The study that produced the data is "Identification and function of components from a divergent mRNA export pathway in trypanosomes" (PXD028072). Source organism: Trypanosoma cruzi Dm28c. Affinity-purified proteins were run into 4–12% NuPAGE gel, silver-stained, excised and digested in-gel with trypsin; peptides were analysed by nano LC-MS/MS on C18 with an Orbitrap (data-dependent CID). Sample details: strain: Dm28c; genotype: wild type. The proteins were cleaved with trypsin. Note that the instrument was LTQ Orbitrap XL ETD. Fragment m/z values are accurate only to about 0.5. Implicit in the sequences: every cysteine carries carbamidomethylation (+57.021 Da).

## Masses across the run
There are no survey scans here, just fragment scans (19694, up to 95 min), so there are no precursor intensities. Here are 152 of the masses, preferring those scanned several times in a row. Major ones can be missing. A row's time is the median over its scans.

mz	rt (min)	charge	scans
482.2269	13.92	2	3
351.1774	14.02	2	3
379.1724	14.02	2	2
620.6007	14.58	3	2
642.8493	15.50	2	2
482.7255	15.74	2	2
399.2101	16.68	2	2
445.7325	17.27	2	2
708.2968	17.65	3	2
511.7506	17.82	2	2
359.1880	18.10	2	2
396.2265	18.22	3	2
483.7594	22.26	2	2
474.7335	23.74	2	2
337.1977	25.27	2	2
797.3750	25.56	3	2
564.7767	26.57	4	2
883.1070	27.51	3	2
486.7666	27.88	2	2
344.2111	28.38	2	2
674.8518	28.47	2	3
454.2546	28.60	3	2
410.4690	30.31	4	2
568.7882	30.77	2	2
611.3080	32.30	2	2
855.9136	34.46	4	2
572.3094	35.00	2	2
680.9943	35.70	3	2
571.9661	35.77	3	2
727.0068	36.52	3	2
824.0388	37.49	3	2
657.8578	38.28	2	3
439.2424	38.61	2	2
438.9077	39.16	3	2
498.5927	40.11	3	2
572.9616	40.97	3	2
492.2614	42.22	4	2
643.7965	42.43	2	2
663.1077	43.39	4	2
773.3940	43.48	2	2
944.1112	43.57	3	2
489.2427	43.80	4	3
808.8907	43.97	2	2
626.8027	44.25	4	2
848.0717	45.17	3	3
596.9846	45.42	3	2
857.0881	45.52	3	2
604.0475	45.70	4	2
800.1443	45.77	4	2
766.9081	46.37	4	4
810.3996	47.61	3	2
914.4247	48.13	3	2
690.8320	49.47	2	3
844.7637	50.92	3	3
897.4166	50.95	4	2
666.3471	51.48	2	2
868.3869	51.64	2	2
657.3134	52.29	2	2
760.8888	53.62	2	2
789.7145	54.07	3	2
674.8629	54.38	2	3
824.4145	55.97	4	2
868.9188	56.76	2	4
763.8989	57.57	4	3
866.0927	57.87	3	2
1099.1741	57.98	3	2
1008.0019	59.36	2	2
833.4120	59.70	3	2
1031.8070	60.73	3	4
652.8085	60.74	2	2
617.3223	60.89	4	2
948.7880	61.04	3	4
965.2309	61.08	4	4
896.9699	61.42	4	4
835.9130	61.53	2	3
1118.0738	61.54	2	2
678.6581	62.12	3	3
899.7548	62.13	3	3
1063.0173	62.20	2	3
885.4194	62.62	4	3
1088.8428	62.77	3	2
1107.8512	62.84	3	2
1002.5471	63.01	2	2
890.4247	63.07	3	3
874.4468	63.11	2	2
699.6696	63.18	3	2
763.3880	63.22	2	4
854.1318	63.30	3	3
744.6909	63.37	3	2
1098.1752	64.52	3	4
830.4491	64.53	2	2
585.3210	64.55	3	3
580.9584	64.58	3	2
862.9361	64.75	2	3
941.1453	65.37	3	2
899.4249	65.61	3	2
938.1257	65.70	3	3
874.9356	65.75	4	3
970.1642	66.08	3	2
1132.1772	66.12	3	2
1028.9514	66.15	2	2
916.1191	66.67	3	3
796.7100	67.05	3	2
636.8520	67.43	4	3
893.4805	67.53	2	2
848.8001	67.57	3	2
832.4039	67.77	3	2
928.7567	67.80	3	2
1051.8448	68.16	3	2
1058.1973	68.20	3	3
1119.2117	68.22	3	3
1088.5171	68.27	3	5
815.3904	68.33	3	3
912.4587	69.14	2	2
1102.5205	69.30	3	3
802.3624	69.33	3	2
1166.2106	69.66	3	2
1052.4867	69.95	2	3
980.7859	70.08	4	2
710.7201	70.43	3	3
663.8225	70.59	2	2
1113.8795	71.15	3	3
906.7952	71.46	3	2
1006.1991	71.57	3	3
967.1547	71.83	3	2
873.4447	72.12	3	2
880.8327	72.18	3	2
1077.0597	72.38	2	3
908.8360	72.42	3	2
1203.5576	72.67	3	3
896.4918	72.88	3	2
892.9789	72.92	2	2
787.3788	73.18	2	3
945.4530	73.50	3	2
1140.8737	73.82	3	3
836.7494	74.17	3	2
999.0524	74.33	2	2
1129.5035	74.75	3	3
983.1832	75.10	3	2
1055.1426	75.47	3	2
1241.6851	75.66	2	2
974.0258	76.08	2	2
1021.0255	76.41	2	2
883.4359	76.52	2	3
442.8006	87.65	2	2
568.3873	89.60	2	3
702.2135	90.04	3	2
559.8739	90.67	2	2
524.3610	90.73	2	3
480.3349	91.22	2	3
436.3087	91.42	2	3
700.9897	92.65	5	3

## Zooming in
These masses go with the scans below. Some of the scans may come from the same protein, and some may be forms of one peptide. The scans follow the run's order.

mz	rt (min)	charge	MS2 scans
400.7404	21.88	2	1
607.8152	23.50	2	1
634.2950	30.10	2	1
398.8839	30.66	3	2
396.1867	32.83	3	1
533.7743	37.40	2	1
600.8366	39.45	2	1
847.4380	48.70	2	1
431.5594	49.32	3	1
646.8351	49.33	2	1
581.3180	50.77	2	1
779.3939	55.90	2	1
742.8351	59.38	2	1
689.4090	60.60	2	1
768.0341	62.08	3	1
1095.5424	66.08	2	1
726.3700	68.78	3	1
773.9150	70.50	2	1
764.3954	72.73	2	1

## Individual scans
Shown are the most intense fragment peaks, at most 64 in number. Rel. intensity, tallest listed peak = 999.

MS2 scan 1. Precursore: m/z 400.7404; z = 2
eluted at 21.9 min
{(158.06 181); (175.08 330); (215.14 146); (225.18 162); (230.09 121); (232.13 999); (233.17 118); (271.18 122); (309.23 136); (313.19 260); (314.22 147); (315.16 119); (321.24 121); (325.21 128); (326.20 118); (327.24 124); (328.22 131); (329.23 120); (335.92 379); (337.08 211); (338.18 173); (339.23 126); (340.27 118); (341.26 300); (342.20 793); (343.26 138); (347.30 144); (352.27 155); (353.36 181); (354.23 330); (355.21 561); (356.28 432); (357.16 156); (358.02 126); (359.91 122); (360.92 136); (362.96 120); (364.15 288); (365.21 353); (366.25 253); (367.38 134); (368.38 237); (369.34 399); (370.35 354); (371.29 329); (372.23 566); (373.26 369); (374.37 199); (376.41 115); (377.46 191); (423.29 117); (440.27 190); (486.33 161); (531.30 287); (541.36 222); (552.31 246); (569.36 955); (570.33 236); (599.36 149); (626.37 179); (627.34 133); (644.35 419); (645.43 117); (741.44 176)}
Ions assigned: {"175.08": "y1 +R", "232.13": "y2 +G", "531.30": "y5 +VAE", "644.35": "y6 +L", "369.34": "b3 +RLV", "440.27": "b4 +A", "569.36": "b5 +E", "626.37": "b6 +G", "158.06": "y1-NH3", "215.14": "y2-NH3", "352.27": "b3-NH3", "423.29": "b4-NH3", "552.31": "b5-NH3", "341.26": "a3", "570.33": "b5 isotope", "645.43": "y6 isotope"}
Putative IDs: {"RLVAEGR": "99%"}
Protein: Pretranslocation protein (TCDM_00701, V5BBD8)

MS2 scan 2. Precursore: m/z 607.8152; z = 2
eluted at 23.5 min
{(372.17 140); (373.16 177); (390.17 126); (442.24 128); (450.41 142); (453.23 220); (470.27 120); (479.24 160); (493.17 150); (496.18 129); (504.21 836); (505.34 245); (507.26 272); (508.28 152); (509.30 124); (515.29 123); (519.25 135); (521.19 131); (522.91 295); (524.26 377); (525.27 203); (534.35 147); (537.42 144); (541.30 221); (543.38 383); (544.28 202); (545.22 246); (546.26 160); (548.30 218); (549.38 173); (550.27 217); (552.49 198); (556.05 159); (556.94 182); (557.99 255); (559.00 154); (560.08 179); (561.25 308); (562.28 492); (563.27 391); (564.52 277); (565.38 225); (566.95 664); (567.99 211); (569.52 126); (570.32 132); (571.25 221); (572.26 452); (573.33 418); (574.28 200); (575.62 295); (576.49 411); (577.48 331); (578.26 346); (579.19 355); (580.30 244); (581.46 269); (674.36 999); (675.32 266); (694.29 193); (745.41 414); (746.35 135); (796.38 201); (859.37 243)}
Ions assigned: {"390.17": "y3 +QSR", "504.21": "y4 +N", "674.36": "y6 +AV", "745.41": "y7 +A", "859.37": "y8 +N", "470.27": "b5", "541.30": "b6 +A", "453.23": "b5-NH3", "442.24": "a5", "373.16": "y3-NH3 or y7²⁺", "505.34": "y4 isotope", "675.32": "y6 isotope", "746.35": "y7 isotope"}
Putative IDs: {"VAANNAAVNQSR": "99%"}
Protein: Putative acetyltransferase (C3747_14g258, A0A2V2VH65)

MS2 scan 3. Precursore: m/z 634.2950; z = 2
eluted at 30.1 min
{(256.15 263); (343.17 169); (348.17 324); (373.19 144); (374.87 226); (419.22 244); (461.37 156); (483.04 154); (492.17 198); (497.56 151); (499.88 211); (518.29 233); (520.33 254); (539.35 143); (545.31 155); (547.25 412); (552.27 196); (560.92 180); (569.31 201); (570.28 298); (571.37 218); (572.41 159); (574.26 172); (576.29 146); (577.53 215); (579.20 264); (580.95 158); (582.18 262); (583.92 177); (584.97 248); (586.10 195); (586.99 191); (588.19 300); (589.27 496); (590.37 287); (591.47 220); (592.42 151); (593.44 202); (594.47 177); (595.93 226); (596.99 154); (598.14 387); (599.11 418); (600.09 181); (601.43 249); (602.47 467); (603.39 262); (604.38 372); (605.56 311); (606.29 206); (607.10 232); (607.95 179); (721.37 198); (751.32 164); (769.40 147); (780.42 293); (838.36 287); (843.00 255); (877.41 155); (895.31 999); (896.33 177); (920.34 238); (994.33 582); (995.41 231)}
Ions assigned: {"348.17": "y3 +SNK", "419.22": "y4 +A", "518.29": "y5 +V", "780.42": "y7 +DM(ox)", "895.31": "y8 +D", "994.33": "y9 +V", "547.25": "y10²⁺ +V", "373.19": "b4", "920.34": "b9", "256.15": "b3-H2O", "896.33": "y8 isotope", "995.41": "y9 isotope"}
Putative IDs: {"SSVVDDM(ox)VASNK": "99%"}
Protein: Inositol-3-phosphate synthase (TCDM_08270, V5B836)

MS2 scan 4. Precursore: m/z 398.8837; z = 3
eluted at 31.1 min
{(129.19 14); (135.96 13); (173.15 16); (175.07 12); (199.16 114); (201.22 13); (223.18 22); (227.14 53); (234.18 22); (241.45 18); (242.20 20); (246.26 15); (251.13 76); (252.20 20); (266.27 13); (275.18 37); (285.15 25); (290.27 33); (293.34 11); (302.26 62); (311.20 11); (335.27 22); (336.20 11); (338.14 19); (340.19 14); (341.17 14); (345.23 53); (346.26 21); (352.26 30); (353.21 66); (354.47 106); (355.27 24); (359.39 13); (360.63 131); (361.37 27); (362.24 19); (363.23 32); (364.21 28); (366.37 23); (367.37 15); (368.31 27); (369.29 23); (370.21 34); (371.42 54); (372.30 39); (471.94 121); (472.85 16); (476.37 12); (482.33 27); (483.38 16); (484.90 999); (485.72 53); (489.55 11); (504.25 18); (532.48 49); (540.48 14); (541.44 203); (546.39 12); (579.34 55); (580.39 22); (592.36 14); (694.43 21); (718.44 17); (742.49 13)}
Ions assigned: {"275.18": "y2 +KK", "302.26": "y5²⁺ +VND", "484.90": "y8²⁺ +SYD", "541.44": "y9²⁺ +I", "227.14": "b2 +II", "199.16": "a2"}
Putative IDs: {"IISYDVNDKK": "99%"}
Protein: Pretranslocation protein (TCDM_00701, V5BBD8)

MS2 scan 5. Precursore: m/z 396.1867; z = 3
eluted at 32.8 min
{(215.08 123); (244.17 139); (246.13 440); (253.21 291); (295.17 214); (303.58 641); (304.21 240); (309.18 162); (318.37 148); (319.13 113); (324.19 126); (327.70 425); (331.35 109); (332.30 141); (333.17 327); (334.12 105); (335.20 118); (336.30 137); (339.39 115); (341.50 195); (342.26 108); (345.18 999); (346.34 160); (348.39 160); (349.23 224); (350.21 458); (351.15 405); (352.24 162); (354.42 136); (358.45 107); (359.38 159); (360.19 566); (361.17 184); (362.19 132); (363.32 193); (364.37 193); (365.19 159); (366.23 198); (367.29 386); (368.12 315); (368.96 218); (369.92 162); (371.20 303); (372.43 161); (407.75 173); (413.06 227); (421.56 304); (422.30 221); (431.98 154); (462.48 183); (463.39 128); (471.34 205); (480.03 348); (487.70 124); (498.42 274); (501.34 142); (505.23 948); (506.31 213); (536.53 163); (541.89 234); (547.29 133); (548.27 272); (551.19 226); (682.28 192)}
Ions assigned: {"246.13": "y2 +AR", "345.18": "y3 +V", "505.23": "y4 +C", "354.42": "y6²⁺ +AM", "480.03": "y8²⁺ +HD", "551.19": "b5", "682.28": "b6 +M", "421.56": "b7²⁺ +C", "471.34": "b8²⁺ or y8-H2O²⁺", "506.31": "y4 isotope"}
Putative IDs: {"NLHDAMCVAR": "99%"}
Protein: T-complex protein 1 subunit gamma (TCDM_05217, V5BNS0)

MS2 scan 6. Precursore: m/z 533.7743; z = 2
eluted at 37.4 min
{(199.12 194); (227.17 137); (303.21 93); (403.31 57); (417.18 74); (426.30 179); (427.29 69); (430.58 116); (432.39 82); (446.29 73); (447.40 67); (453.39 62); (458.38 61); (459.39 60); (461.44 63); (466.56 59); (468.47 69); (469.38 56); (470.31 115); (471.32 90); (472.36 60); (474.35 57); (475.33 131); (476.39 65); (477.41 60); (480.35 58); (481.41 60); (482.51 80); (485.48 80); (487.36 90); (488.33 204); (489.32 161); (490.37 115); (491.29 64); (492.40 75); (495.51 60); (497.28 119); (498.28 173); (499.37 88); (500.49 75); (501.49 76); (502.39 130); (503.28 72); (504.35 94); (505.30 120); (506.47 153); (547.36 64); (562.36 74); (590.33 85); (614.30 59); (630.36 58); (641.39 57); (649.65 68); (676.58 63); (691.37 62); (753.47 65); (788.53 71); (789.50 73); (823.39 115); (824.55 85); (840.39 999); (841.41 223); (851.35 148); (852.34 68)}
Ions assigned: {"475.33": "y4", "590.33": "y5 +D", "753.47": "y6 +Y", "840.39": "y7 +S", "227.17": "b2 +II", "691.37": "b6", "823.39": "y7-NH3", "788.53": "b7-NH3", "199.12": "a2", "841.41": "y7 isotope"}
Putative IDs: {"IISYDVNDK": "99%"}
Protein: Pretranslocation protein (TCDM_00701, V5BBD8)

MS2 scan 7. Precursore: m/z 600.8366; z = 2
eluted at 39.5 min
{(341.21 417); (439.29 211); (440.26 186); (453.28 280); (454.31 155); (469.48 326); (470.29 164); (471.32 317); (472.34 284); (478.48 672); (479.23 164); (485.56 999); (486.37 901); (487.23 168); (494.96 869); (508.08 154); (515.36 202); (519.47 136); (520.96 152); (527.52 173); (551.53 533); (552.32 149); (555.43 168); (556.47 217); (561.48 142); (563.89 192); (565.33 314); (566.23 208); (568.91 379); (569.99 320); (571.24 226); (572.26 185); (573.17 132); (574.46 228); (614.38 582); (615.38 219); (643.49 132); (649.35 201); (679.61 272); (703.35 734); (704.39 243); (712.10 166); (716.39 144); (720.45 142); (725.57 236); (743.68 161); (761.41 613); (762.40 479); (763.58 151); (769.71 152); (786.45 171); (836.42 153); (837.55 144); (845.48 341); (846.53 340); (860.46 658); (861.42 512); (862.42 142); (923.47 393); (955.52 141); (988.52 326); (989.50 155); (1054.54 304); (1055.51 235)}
Ions assigned: {"614.38": "y6", "761.41": "y7 +M(ox)", "860.46": "y8 +V", "988.52": "y9 +Q", "494.96": "y9²⁺", "551.53": "y10²⁺ +L", "341.21": "b3 +VLQ", "440.26": "b4 +V", "716.39": "b6 +M(ox)E", "955.52": "b9 +PAA", "1054.54": "b10 +V", "615.38": "y6 isotope", "989.50": "y9 isotope", "1055.51": "b10 isotope"}
Putative IDs: {"VLQVM(ox)EPAAVK": "99%"}
Protein: T-complex protein 1 subunit gamma (TCDM_05217, V5BNS0)

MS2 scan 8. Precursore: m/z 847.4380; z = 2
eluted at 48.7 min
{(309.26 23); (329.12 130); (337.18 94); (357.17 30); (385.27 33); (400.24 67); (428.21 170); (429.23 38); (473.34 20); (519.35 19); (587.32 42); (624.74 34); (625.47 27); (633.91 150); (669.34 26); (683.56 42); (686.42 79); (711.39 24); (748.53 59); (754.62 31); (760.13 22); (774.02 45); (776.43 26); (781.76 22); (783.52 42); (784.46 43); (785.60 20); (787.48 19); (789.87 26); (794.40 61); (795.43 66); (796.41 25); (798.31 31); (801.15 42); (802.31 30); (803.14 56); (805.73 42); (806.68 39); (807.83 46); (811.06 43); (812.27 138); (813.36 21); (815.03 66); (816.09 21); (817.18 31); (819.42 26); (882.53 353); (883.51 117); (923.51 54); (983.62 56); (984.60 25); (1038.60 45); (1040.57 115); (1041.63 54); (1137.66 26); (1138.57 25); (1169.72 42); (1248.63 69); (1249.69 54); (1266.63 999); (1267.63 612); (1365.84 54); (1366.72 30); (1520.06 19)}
Ions assigned: {"473.34": "y4", "587.32": "y5 +N", "686.42": "y6 +V", "882.53": "y8 +PV", "983.62": "y9 +T", "1040.57": "y10 +G", "1169.72": "y11 +E", "1266.63": "y12 +P", "633.91": "y12²⁺", "1365.84": "y13 +V", "329.12": "b3 +APC", "428.21": "b4 +V", "711.39": "b7 +PEG", "385.27": "y3-NH3", "669.34": "y6-NH3", "1248.63": "y12-H2O", "794.40": "b8-H2O", "400.24": "a4", "784.46": "a8", "812.27": "b8 or y15²⁺", "429.23": "b4 isotope", "883.51": "y8 isotope", "984.60": "y9 isotope", "1041.63": "y10 isotope", "1267.63": "y12 isotope", "1366.72": "y13 isotope"}
Putative IDs: {"APCVPEGTPVVNALNR": "99%"}
Protein: Inositol-3-phosphate synthase (TCDM_08270, V5B836)

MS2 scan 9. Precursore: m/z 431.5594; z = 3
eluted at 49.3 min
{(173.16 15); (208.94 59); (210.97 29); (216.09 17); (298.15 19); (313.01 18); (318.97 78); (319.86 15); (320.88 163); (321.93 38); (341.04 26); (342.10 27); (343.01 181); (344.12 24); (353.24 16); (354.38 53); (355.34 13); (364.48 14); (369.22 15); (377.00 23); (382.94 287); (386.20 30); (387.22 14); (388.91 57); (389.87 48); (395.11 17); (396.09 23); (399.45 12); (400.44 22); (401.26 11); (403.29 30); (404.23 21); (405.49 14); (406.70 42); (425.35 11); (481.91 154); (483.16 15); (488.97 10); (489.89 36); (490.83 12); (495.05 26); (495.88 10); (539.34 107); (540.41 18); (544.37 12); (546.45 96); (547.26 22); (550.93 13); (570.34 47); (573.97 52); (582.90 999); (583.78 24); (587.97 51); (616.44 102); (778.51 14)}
Ions assigned: {"570.34": "y4", "481.91": "y8²⁺", "539.34": "y9²⁺ +D", "582.90": "y10²⁺ +S"}
Putative IDs: {"GASDLAAHFLYK": "99%"}
Protein: T-complex protein 1 subunit gamma (TCDM_05217, V5BNS0)

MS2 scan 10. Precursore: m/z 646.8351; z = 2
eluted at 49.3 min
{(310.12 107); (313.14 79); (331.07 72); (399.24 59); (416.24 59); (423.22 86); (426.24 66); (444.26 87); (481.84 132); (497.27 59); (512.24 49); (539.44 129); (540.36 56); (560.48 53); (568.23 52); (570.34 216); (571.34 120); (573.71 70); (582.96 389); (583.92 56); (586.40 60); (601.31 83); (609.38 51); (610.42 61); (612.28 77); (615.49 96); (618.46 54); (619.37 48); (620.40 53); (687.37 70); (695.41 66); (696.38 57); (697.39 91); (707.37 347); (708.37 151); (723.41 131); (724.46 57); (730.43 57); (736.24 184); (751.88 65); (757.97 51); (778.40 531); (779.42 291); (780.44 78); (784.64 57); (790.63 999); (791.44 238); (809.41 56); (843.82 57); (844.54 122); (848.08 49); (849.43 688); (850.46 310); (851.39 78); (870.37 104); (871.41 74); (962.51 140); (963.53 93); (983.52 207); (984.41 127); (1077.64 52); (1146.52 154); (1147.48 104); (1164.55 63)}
The same neutral mass as scan 9, in a different charge state and at about the same time. Shared peaks include that scan's y4, y8²⁺, y9²⁺ and y10²⁺.
Ions assigned: {"310.12": "y2 +YK", "423.22": "y3 +L", "570.34": "y4 +F", "707.37": "y5 +H", "778.40": "y6 +A", "849.43": "y7 +A", "962.51": "y8 +L", "481.84": "y8²⁺", "1077.64": "y9 +D", "539.44": "y9²⁺", "1164.55": "y10 +S", "582.96": "y10²⁺", "618.46": "y11²⁺ +A", "331.07": "b4", "444.26": "b5 +L", "586.40": "b7 +AA", "723.41": "b8 +H", "870.37": "b9 +F", "983.52": "b10 +L", "1146.52": "b11 +Y", "313.14": "b4-H2O", "426.24": "b5-H2O", "497.27": "b6-H2O", "568.23": "b7-H2O", "416.24": "a5", "695.41": "a8", "708.37": "y5 isotope", "724.46": "b8 isotope", "779.42": "y6 isotope", "850.46": "y7 isotope", "871.41": "b9 isotope", "963.53": "y8 isotope", "984.41": "b10 isotope", "1147.48": "b11 isotope"}
Putative IDs: {"GASDLAAHFLYK": "99%"}
Protein: T-complex protein 1 subunit gamma (TCDM_05217, V5BNS0)

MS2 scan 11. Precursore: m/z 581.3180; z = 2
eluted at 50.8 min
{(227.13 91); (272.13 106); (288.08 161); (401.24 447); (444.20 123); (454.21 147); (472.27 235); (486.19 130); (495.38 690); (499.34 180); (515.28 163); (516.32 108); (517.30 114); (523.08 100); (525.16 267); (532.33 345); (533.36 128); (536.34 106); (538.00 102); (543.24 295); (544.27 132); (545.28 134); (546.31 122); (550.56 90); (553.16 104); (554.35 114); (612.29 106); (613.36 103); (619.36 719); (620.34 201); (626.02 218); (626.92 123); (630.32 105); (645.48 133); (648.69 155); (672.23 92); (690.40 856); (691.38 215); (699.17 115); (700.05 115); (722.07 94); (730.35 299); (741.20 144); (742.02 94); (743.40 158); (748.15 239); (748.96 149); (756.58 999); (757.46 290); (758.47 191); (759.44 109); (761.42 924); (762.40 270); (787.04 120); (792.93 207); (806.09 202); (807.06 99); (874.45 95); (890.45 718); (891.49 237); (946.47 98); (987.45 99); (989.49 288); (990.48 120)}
Ions assigned: {"288.08": "y2 +LR", "532.33": "y4 +MI", "619.36": "y5 +S", "690.40": "y6 +A", "761.42": "y7 +A", "890.45": "y8 +E", "989.49": "y9 +V", "495.38": "y9²⁺", "272.13": "b3 +TAV", "472.27": "b5 +EA", "543.24": "b6 +A", "630.32": "b7 +S", "874.45": "b9 +MI", "987.45": "b10 +L", "454.21": "b5-H2O", "612.29": "b7-H2O", "401.24": "y3 or b4", "515.28": "y4-NH3 or a6", "743.40": "y7-H2O or b8-H2O", "533.36": "y4 isotope", "544.27": "b6 isotope", "620.34": "y5 isotope", "691.38": "y6 isotope", "762.40": "y7 isotope", "891.49": "y8 isotope", "990.48": "y9 isotope"}
Putative IDs: {"TAVEAASMILR": "99%"}
Protein: T-complex protein 1 subunit gamma (TCDM_05217, V5BNS0)

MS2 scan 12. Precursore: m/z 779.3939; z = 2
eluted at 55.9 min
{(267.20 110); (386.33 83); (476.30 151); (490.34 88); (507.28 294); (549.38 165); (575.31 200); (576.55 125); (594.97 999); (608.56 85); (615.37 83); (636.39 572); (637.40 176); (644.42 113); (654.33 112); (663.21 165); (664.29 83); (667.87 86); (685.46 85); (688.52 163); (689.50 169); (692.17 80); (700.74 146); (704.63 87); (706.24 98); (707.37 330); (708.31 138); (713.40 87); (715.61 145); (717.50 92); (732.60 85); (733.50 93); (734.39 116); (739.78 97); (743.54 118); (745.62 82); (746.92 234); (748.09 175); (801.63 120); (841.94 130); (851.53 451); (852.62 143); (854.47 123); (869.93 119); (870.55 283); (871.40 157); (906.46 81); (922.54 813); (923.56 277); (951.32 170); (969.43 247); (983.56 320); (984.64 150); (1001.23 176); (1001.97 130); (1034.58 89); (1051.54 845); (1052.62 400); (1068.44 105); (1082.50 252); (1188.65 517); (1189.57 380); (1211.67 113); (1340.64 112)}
Ions assigned: none
Putative IDs: no confident match

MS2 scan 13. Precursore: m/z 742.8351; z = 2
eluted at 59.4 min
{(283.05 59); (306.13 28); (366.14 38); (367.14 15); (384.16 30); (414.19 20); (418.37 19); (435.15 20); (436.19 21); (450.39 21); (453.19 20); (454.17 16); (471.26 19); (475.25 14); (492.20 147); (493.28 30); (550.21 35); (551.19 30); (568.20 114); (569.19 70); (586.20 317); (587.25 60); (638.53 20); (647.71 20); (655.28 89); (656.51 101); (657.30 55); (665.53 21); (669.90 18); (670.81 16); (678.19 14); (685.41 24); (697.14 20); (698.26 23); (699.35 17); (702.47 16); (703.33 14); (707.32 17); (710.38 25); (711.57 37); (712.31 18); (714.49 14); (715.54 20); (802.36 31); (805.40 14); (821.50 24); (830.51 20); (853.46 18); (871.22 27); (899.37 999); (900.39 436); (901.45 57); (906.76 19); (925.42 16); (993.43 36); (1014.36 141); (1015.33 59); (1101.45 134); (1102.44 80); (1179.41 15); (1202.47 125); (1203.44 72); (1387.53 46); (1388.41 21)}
Ions assigned: {"306.13": "y2 +MR", "492.20": "y3 +W", "655.28": "y4 +Y", "802.36": "y5 +F", "899.37": "y6 +P", "450.39": "y6²⁺", "1014.36": "y7 +D", "1101.45": "y8 +S", "1202.47": "y9 +T", "1387.53": "y11 +GQ", "283.05": "b3 +PGQ", "384.16": "b4 +T", "586.20": "b6 +SD", "993.43": "b9 +PFY", "366.14": "b4-H2O", "453.19": "b5-H2O", "568.20": "b6-H2O", "493.28": "y3 isotope", "587.25": "b6 isotope", "900.39": "y6 isotope", "1015.33": "y7 isotope", "1102.44": "y8 isotope", "1203.44": "y9 isotope", "1388.41": "y11 isotope"}
Putative IDs: {"PGQTSDPFYWMR": "99%"}
Protein: Pretranslocation protein (TCDM_00701, V5BBD8)

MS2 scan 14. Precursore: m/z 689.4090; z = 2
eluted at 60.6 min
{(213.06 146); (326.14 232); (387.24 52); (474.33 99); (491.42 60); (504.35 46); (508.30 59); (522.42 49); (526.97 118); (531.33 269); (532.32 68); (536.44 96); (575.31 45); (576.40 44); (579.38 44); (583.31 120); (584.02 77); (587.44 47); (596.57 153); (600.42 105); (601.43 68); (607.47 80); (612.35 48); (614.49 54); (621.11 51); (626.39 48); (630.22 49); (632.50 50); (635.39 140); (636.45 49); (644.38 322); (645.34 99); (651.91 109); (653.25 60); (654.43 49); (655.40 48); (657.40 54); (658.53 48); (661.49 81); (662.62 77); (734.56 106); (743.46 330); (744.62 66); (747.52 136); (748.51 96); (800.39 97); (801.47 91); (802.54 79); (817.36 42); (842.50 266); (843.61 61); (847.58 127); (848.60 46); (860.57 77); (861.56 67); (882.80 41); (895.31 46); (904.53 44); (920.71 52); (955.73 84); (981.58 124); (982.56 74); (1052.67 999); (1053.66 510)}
Ions assigned: {"474.33": "y6", "531.33": "y7 +G", "644.38": "y8 +L", "743.46": "y9 +V", "842.50": "y10 +V", "955.73": "y11 +I", "1052.67": "y12 +P", "526.97": "y12²⁺", "583.31": "y13²⁺ +I", "213.06": "b2 +PD", "326.14": "b3 +I", "536.44": "b5 +PI", "635.39": "b6 +V", "734.56": "b7 +V", "847.58": "b8 +L", "904.53": "b9 +G", "626.39": "y8-H2O", "508.30": "a5", "607.47": "a6", "532.32": "y7 isotope", "636.45": "b6 isotope", "645.34": "y8 isotope", "744.62": "y9 isotope", "843.61": "y10 isotope", "848.60": "b8 isotope", "1053.66": "y12 isotope"}
Putative IDs: {"PDIPIVVLGGGGVGK": "99%"}
Protein: Small GTP-binding protein RAB6 (TCDM_14273, V5C1F1)

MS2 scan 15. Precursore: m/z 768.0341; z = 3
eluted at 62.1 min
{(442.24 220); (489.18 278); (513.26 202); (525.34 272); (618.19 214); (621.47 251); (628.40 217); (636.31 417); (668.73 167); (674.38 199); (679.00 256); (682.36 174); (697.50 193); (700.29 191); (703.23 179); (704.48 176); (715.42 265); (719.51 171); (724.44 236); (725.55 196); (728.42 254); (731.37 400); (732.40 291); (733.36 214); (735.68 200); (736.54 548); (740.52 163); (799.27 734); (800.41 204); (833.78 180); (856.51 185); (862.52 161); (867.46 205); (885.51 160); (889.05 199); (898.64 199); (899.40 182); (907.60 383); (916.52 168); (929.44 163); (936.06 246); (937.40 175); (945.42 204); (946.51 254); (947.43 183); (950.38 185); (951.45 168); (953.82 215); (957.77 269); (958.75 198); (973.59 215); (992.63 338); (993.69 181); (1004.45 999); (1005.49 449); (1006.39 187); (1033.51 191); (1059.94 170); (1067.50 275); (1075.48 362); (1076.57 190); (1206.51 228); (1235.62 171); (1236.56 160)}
Ions assigned: {"489.18": "y4", "636.31": "y5 +F", "799.27": "y6 +Y", "946.51": "y7 +F", "1033.51": "y8 +S", "1235.62": "y10 +SD", "945.42": "y16²⁺", "867.46": "b8", "1067.50": "b10 +TV", "679.00": "b13²⁺ +SDS", "833.78": "b15²⁺ +FY", "907.60": "b16²⁺ +F", "929.44": "y7-NH3", "950.38": "b9-H2O", "618.19": "y10²⁺ or y5-H2O", "800.41": "y6 isotope", "947.43": "y7 isotope", "1236.56": "y10 isotope"}
Putative IDs: {"AIIDNPNETVSDSFYFVENK": "90%"}
Protein: GMP phosphodiesterase delta subunit domain-containing protein (C4B63_9g244, A0A2V2VTN0)

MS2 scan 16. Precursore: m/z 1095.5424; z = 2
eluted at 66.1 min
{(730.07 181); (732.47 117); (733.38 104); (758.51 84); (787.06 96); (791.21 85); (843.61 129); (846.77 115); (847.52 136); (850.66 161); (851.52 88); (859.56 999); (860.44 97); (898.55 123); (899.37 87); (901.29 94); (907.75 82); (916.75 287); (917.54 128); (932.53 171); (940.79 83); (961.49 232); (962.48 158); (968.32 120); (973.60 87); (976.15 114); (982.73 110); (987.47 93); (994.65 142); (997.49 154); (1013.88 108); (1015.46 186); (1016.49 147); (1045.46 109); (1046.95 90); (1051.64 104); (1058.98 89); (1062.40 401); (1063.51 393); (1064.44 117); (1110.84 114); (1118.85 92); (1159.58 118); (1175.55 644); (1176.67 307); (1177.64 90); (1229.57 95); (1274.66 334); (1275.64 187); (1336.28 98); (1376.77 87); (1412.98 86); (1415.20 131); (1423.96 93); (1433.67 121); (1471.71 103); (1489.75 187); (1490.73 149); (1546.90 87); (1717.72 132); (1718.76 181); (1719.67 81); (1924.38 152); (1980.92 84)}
Ions assigned: {"732.47": "y6", "847.52": "y7 +D", "961.49": "y8 +N", "1062.40": "y9 +T", "1175.55": "y10 +L", "1274.66": "y11 +V", "1489.75": "y14 +GGT", "1717.72": "y16 +PM", "859.56": "y16²⁺", "973.60": "y18²⁺ +LD", "1015.46": "b10", "1229.57": "b12 +LT", "1045.46": "y9-NH3", "1471.71": "y14-H2O", "997.49": "b10-H2O", "987.47": "a10", "962.48": "y8 isotope", "1016.49": "b10 isotope", "1176.67": "y10 isotope", "1275.64": "y11 isotope", "1490.73": "y14 isotope"}
Putative IDs: {"MILDPMGGTVLTNDGNCILR": "99%"}
Protein: T-complex protein 1 subunit gamma (TCDM_05217, V5BNS0)

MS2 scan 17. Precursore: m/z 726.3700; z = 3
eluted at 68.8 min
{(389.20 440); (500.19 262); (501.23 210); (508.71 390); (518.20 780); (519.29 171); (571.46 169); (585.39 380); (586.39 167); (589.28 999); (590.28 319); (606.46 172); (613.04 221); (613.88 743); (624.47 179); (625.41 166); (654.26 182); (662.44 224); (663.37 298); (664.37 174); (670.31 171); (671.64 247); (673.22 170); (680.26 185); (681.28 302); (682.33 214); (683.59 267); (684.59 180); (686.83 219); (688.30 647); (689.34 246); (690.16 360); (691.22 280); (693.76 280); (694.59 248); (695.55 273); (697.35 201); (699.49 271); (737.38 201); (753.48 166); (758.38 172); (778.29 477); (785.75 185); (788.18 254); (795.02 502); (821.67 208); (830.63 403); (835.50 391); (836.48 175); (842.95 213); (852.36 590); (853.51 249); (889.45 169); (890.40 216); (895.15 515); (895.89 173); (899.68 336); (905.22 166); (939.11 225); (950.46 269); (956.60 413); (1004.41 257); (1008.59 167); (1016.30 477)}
Ions assigned: {"389.20": "y3 +NQK", "518.20": "y4 +E", "589.28": "y5 +A", "688.30": "y6 +V", "835.50": "y7 +F", "950.46": "y8 +D", "585.39": "b5", "753.48": "b7 +PA", "852.36": "b8 +V", "795.02": "b14²⁺", "830.63": "b15²⁺ +A", "895.15": "b16²⁺ +E", "1016.30": "b18²⁺ +NQ", "670.31": "y6-H2O", "500.19": "b9²⁺ or y4-H2O", "519.29": "y4 isotope", "586.39": "b5 isotope", "590.28": "y5 isotope", "689.34": "y6 isotope", "836.48": "y7 isotope"}
Putative IDs: {"DMKPLPAVFDLDFVAENQK": "99%"}
Protein: Inositol-3-phosphate synthase (TCDM_08270, V5B836)

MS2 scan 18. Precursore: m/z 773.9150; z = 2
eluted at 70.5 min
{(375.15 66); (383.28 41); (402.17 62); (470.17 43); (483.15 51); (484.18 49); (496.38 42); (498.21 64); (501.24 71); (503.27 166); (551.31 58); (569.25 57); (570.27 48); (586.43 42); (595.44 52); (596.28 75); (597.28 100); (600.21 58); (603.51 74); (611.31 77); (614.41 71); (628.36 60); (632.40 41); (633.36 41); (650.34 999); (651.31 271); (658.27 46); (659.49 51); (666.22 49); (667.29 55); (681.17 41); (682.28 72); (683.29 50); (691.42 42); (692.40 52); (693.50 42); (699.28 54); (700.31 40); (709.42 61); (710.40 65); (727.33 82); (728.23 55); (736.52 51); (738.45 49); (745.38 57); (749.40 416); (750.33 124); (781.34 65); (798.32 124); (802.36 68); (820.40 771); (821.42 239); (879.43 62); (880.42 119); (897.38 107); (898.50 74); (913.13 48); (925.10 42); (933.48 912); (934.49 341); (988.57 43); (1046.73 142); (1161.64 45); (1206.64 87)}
Ions assigned: {"375.15": "y3 +TVR", "503.27": "y4 +Q", "650.34": "y5 +F", "749.40": "y6 +V", "820.40": "y7 +A", "933.48": "y8 +L", "1046.73": "y9 +I", "1161.64": "y10 +D", "501.24": "b5", "614.41": "b6 +I", "727.33": "b7 +L", "798.32": "b8 +A", "897.38": "b9 +V", "632.40": "y5-H2O", "802.36": "y7-H2O", "483.15": "b5-H2O", "596.28": "b6-H2O", "597.28": "b6-NH3", "709.42": "b7-H2O", "710.40": "b7-NH3", "781.34": "b8-NH3", "879.43": "b9-H2O", "880.42": "b9-NH3", "651.31": "y5 isotope", "750.33": "y6 isotope", "821.42": "y7 isotope", "898.50": "b9 isotope", "934.49": "y8 isotope"}
Putative IDs: {"VDGNDILAVFQTVR": "99%"}
Protein: 2-oxoisovalerate dehydrogenase subunit alpha (TCDM_04186, V5DIA0)

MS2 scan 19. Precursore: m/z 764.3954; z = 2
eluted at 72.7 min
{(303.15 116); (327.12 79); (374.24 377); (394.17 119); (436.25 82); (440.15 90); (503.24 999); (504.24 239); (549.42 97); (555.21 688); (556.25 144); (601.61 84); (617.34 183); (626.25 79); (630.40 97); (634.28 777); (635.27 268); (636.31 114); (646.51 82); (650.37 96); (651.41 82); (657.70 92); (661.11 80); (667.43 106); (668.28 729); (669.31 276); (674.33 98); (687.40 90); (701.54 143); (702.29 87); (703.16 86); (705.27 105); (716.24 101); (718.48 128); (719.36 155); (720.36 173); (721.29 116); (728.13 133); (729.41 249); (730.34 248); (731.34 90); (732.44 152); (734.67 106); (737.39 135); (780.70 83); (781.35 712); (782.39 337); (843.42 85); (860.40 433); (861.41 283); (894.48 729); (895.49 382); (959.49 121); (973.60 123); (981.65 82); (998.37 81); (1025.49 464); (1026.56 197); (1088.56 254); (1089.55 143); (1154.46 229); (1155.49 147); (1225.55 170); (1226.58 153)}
Ions assigned: {"303.15": "y2 +QR", "374.24": "y3 +A", "503.24": "y4 +E", "634.28": "y5 +M", "860.40": "y7 +IL", "973.60": "y8 +L", "1088.56": "y9 +D", "327.12": "b3 +(pyro)-QQS", "440.15": "b4 +I", "555.21": "b5 +D", "668.28": "b6 +L", "781.35": "b7 +I", "894.48": "b8 +L", "1025.49": "b9 +M", "1154.46": "b10 +E", "1225.55": "b11 +A", "843.42": "y7-NH3", "650.37": "b6-H2O", "504.24": "y4 isotope", "556.25": "b5 isotope", "635.27": "y5 isotope", "669.31": "b6 isotope", "782.39": "b7 isotope", "861.41": "y7 isotope", "895.49": "b8 isotope", "1026.56": "b9 isotope", "1089.55": "y9 isotope", "1155.49": "b10 isotope", "1226.58": "b11 isotope"}
Putative IDs: {"(pyro)-QQSIDLILMEAQR": "99%"}
Protein: 2-oxoisovalerate dehydrogenase subunit alpha (TCDM_04186, V5DIA0)

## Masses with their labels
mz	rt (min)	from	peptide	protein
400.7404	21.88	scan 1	RLVAEGR	Pretranslocation protein (V5BBD8)
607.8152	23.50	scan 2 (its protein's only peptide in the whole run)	VAANNAAVNQSR	Putative acetyltransferase (A0A2V2VH65) (rests on one peptide)
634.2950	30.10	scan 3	SSVVDDM(ox)VASNK	Inositol-3-phosphate synthase (V5B836)
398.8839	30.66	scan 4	IISYDVNDKK	Pretranslocation protein (V5BBD8)
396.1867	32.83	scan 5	NLHDAMCVAR	T-complex protein 1 subunit gamma (V5BNS0)
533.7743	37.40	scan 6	IISYDVNDK	Pretranslocation protein (V5BBD8)
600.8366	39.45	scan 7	VLQVM(ox)EPAAVK	T-complex protein 1 subunit gamma (V5BNS0)
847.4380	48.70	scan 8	APCVPEGTPVVNALNR	Inositol-3-phosphate synthase (V5B836)
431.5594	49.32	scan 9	GASDLAAHFLYK	T-complex protein 1 subunit gamma (V5BNS0)
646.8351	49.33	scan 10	GASDLAAHFLYK	T-complex protein 1 subunit gamma (V5BNS0)
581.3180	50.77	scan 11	TAVEAASMILR	T-complex protein 1 subunit gamma (V5BNS0)
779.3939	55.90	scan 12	no label	-
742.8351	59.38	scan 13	PGQTSDPFYWMR	Pretranslocation protein (V5BBD8)
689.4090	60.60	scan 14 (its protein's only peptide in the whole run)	PDIPIVVLGGGGVGK	Small GTP-binding protein RAB6 (V5C1F1) (rests on one peptide)
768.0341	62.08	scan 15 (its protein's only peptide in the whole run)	AIIDNPNETVSDSFYFVENK	GMP phosphodiesterase delta subunit domain-containing protein (A0A2V2VTN0) (rests on one peptide)
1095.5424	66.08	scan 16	MILDPMGGTVLTNDGNCILR	T-complex protein 1 subunit gamma (V5BNS0)
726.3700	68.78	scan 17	DMKPLPAVFDLDFVAENQK	Inositol-3-phosphate synthase (V5B836)
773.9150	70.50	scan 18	VDGNDILAVFQTVR	2-oxoisovalerate dehydrogenase subunit alpha (V5DIA0)
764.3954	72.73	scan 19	(pyro)-QQSIDLILMEAQR	2-oxoisovalerate dehydrogenase subunit alpha (V5DIA0)

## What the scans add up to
- Scans 1, 4, 6 and 13: 4 peptides of Pretranslocation protein (TCDM_00701, V5BBD8). These scans cover residues 54-65, 98-107 and 394-400 of its 481 residues.
- Scans 3, 8 and 17: 3 peptides of Inositol-3-phosphate synthase (TCDM_08270, V5B836). These scans cover residues 170-188, 358-369 and 478-493 of its 529 residues.
- Scans 5, 7, 9, 10, 11 and 16: 5 peptides of T-complex protein 1 subunit gamma (TCDM_05217, V5BNS0). These scans cover residues 50-69, 298-309, 392-401, 494-504 and 510-520 of its 555 residues.
- Scans 18 and 19: 2 peptides of 2-oxoisovalerate dehydrogenase subunit alpha (TCDM_04186, V5DIA0). These scans cover residues 96-108 and 289-302 of its 431 residues.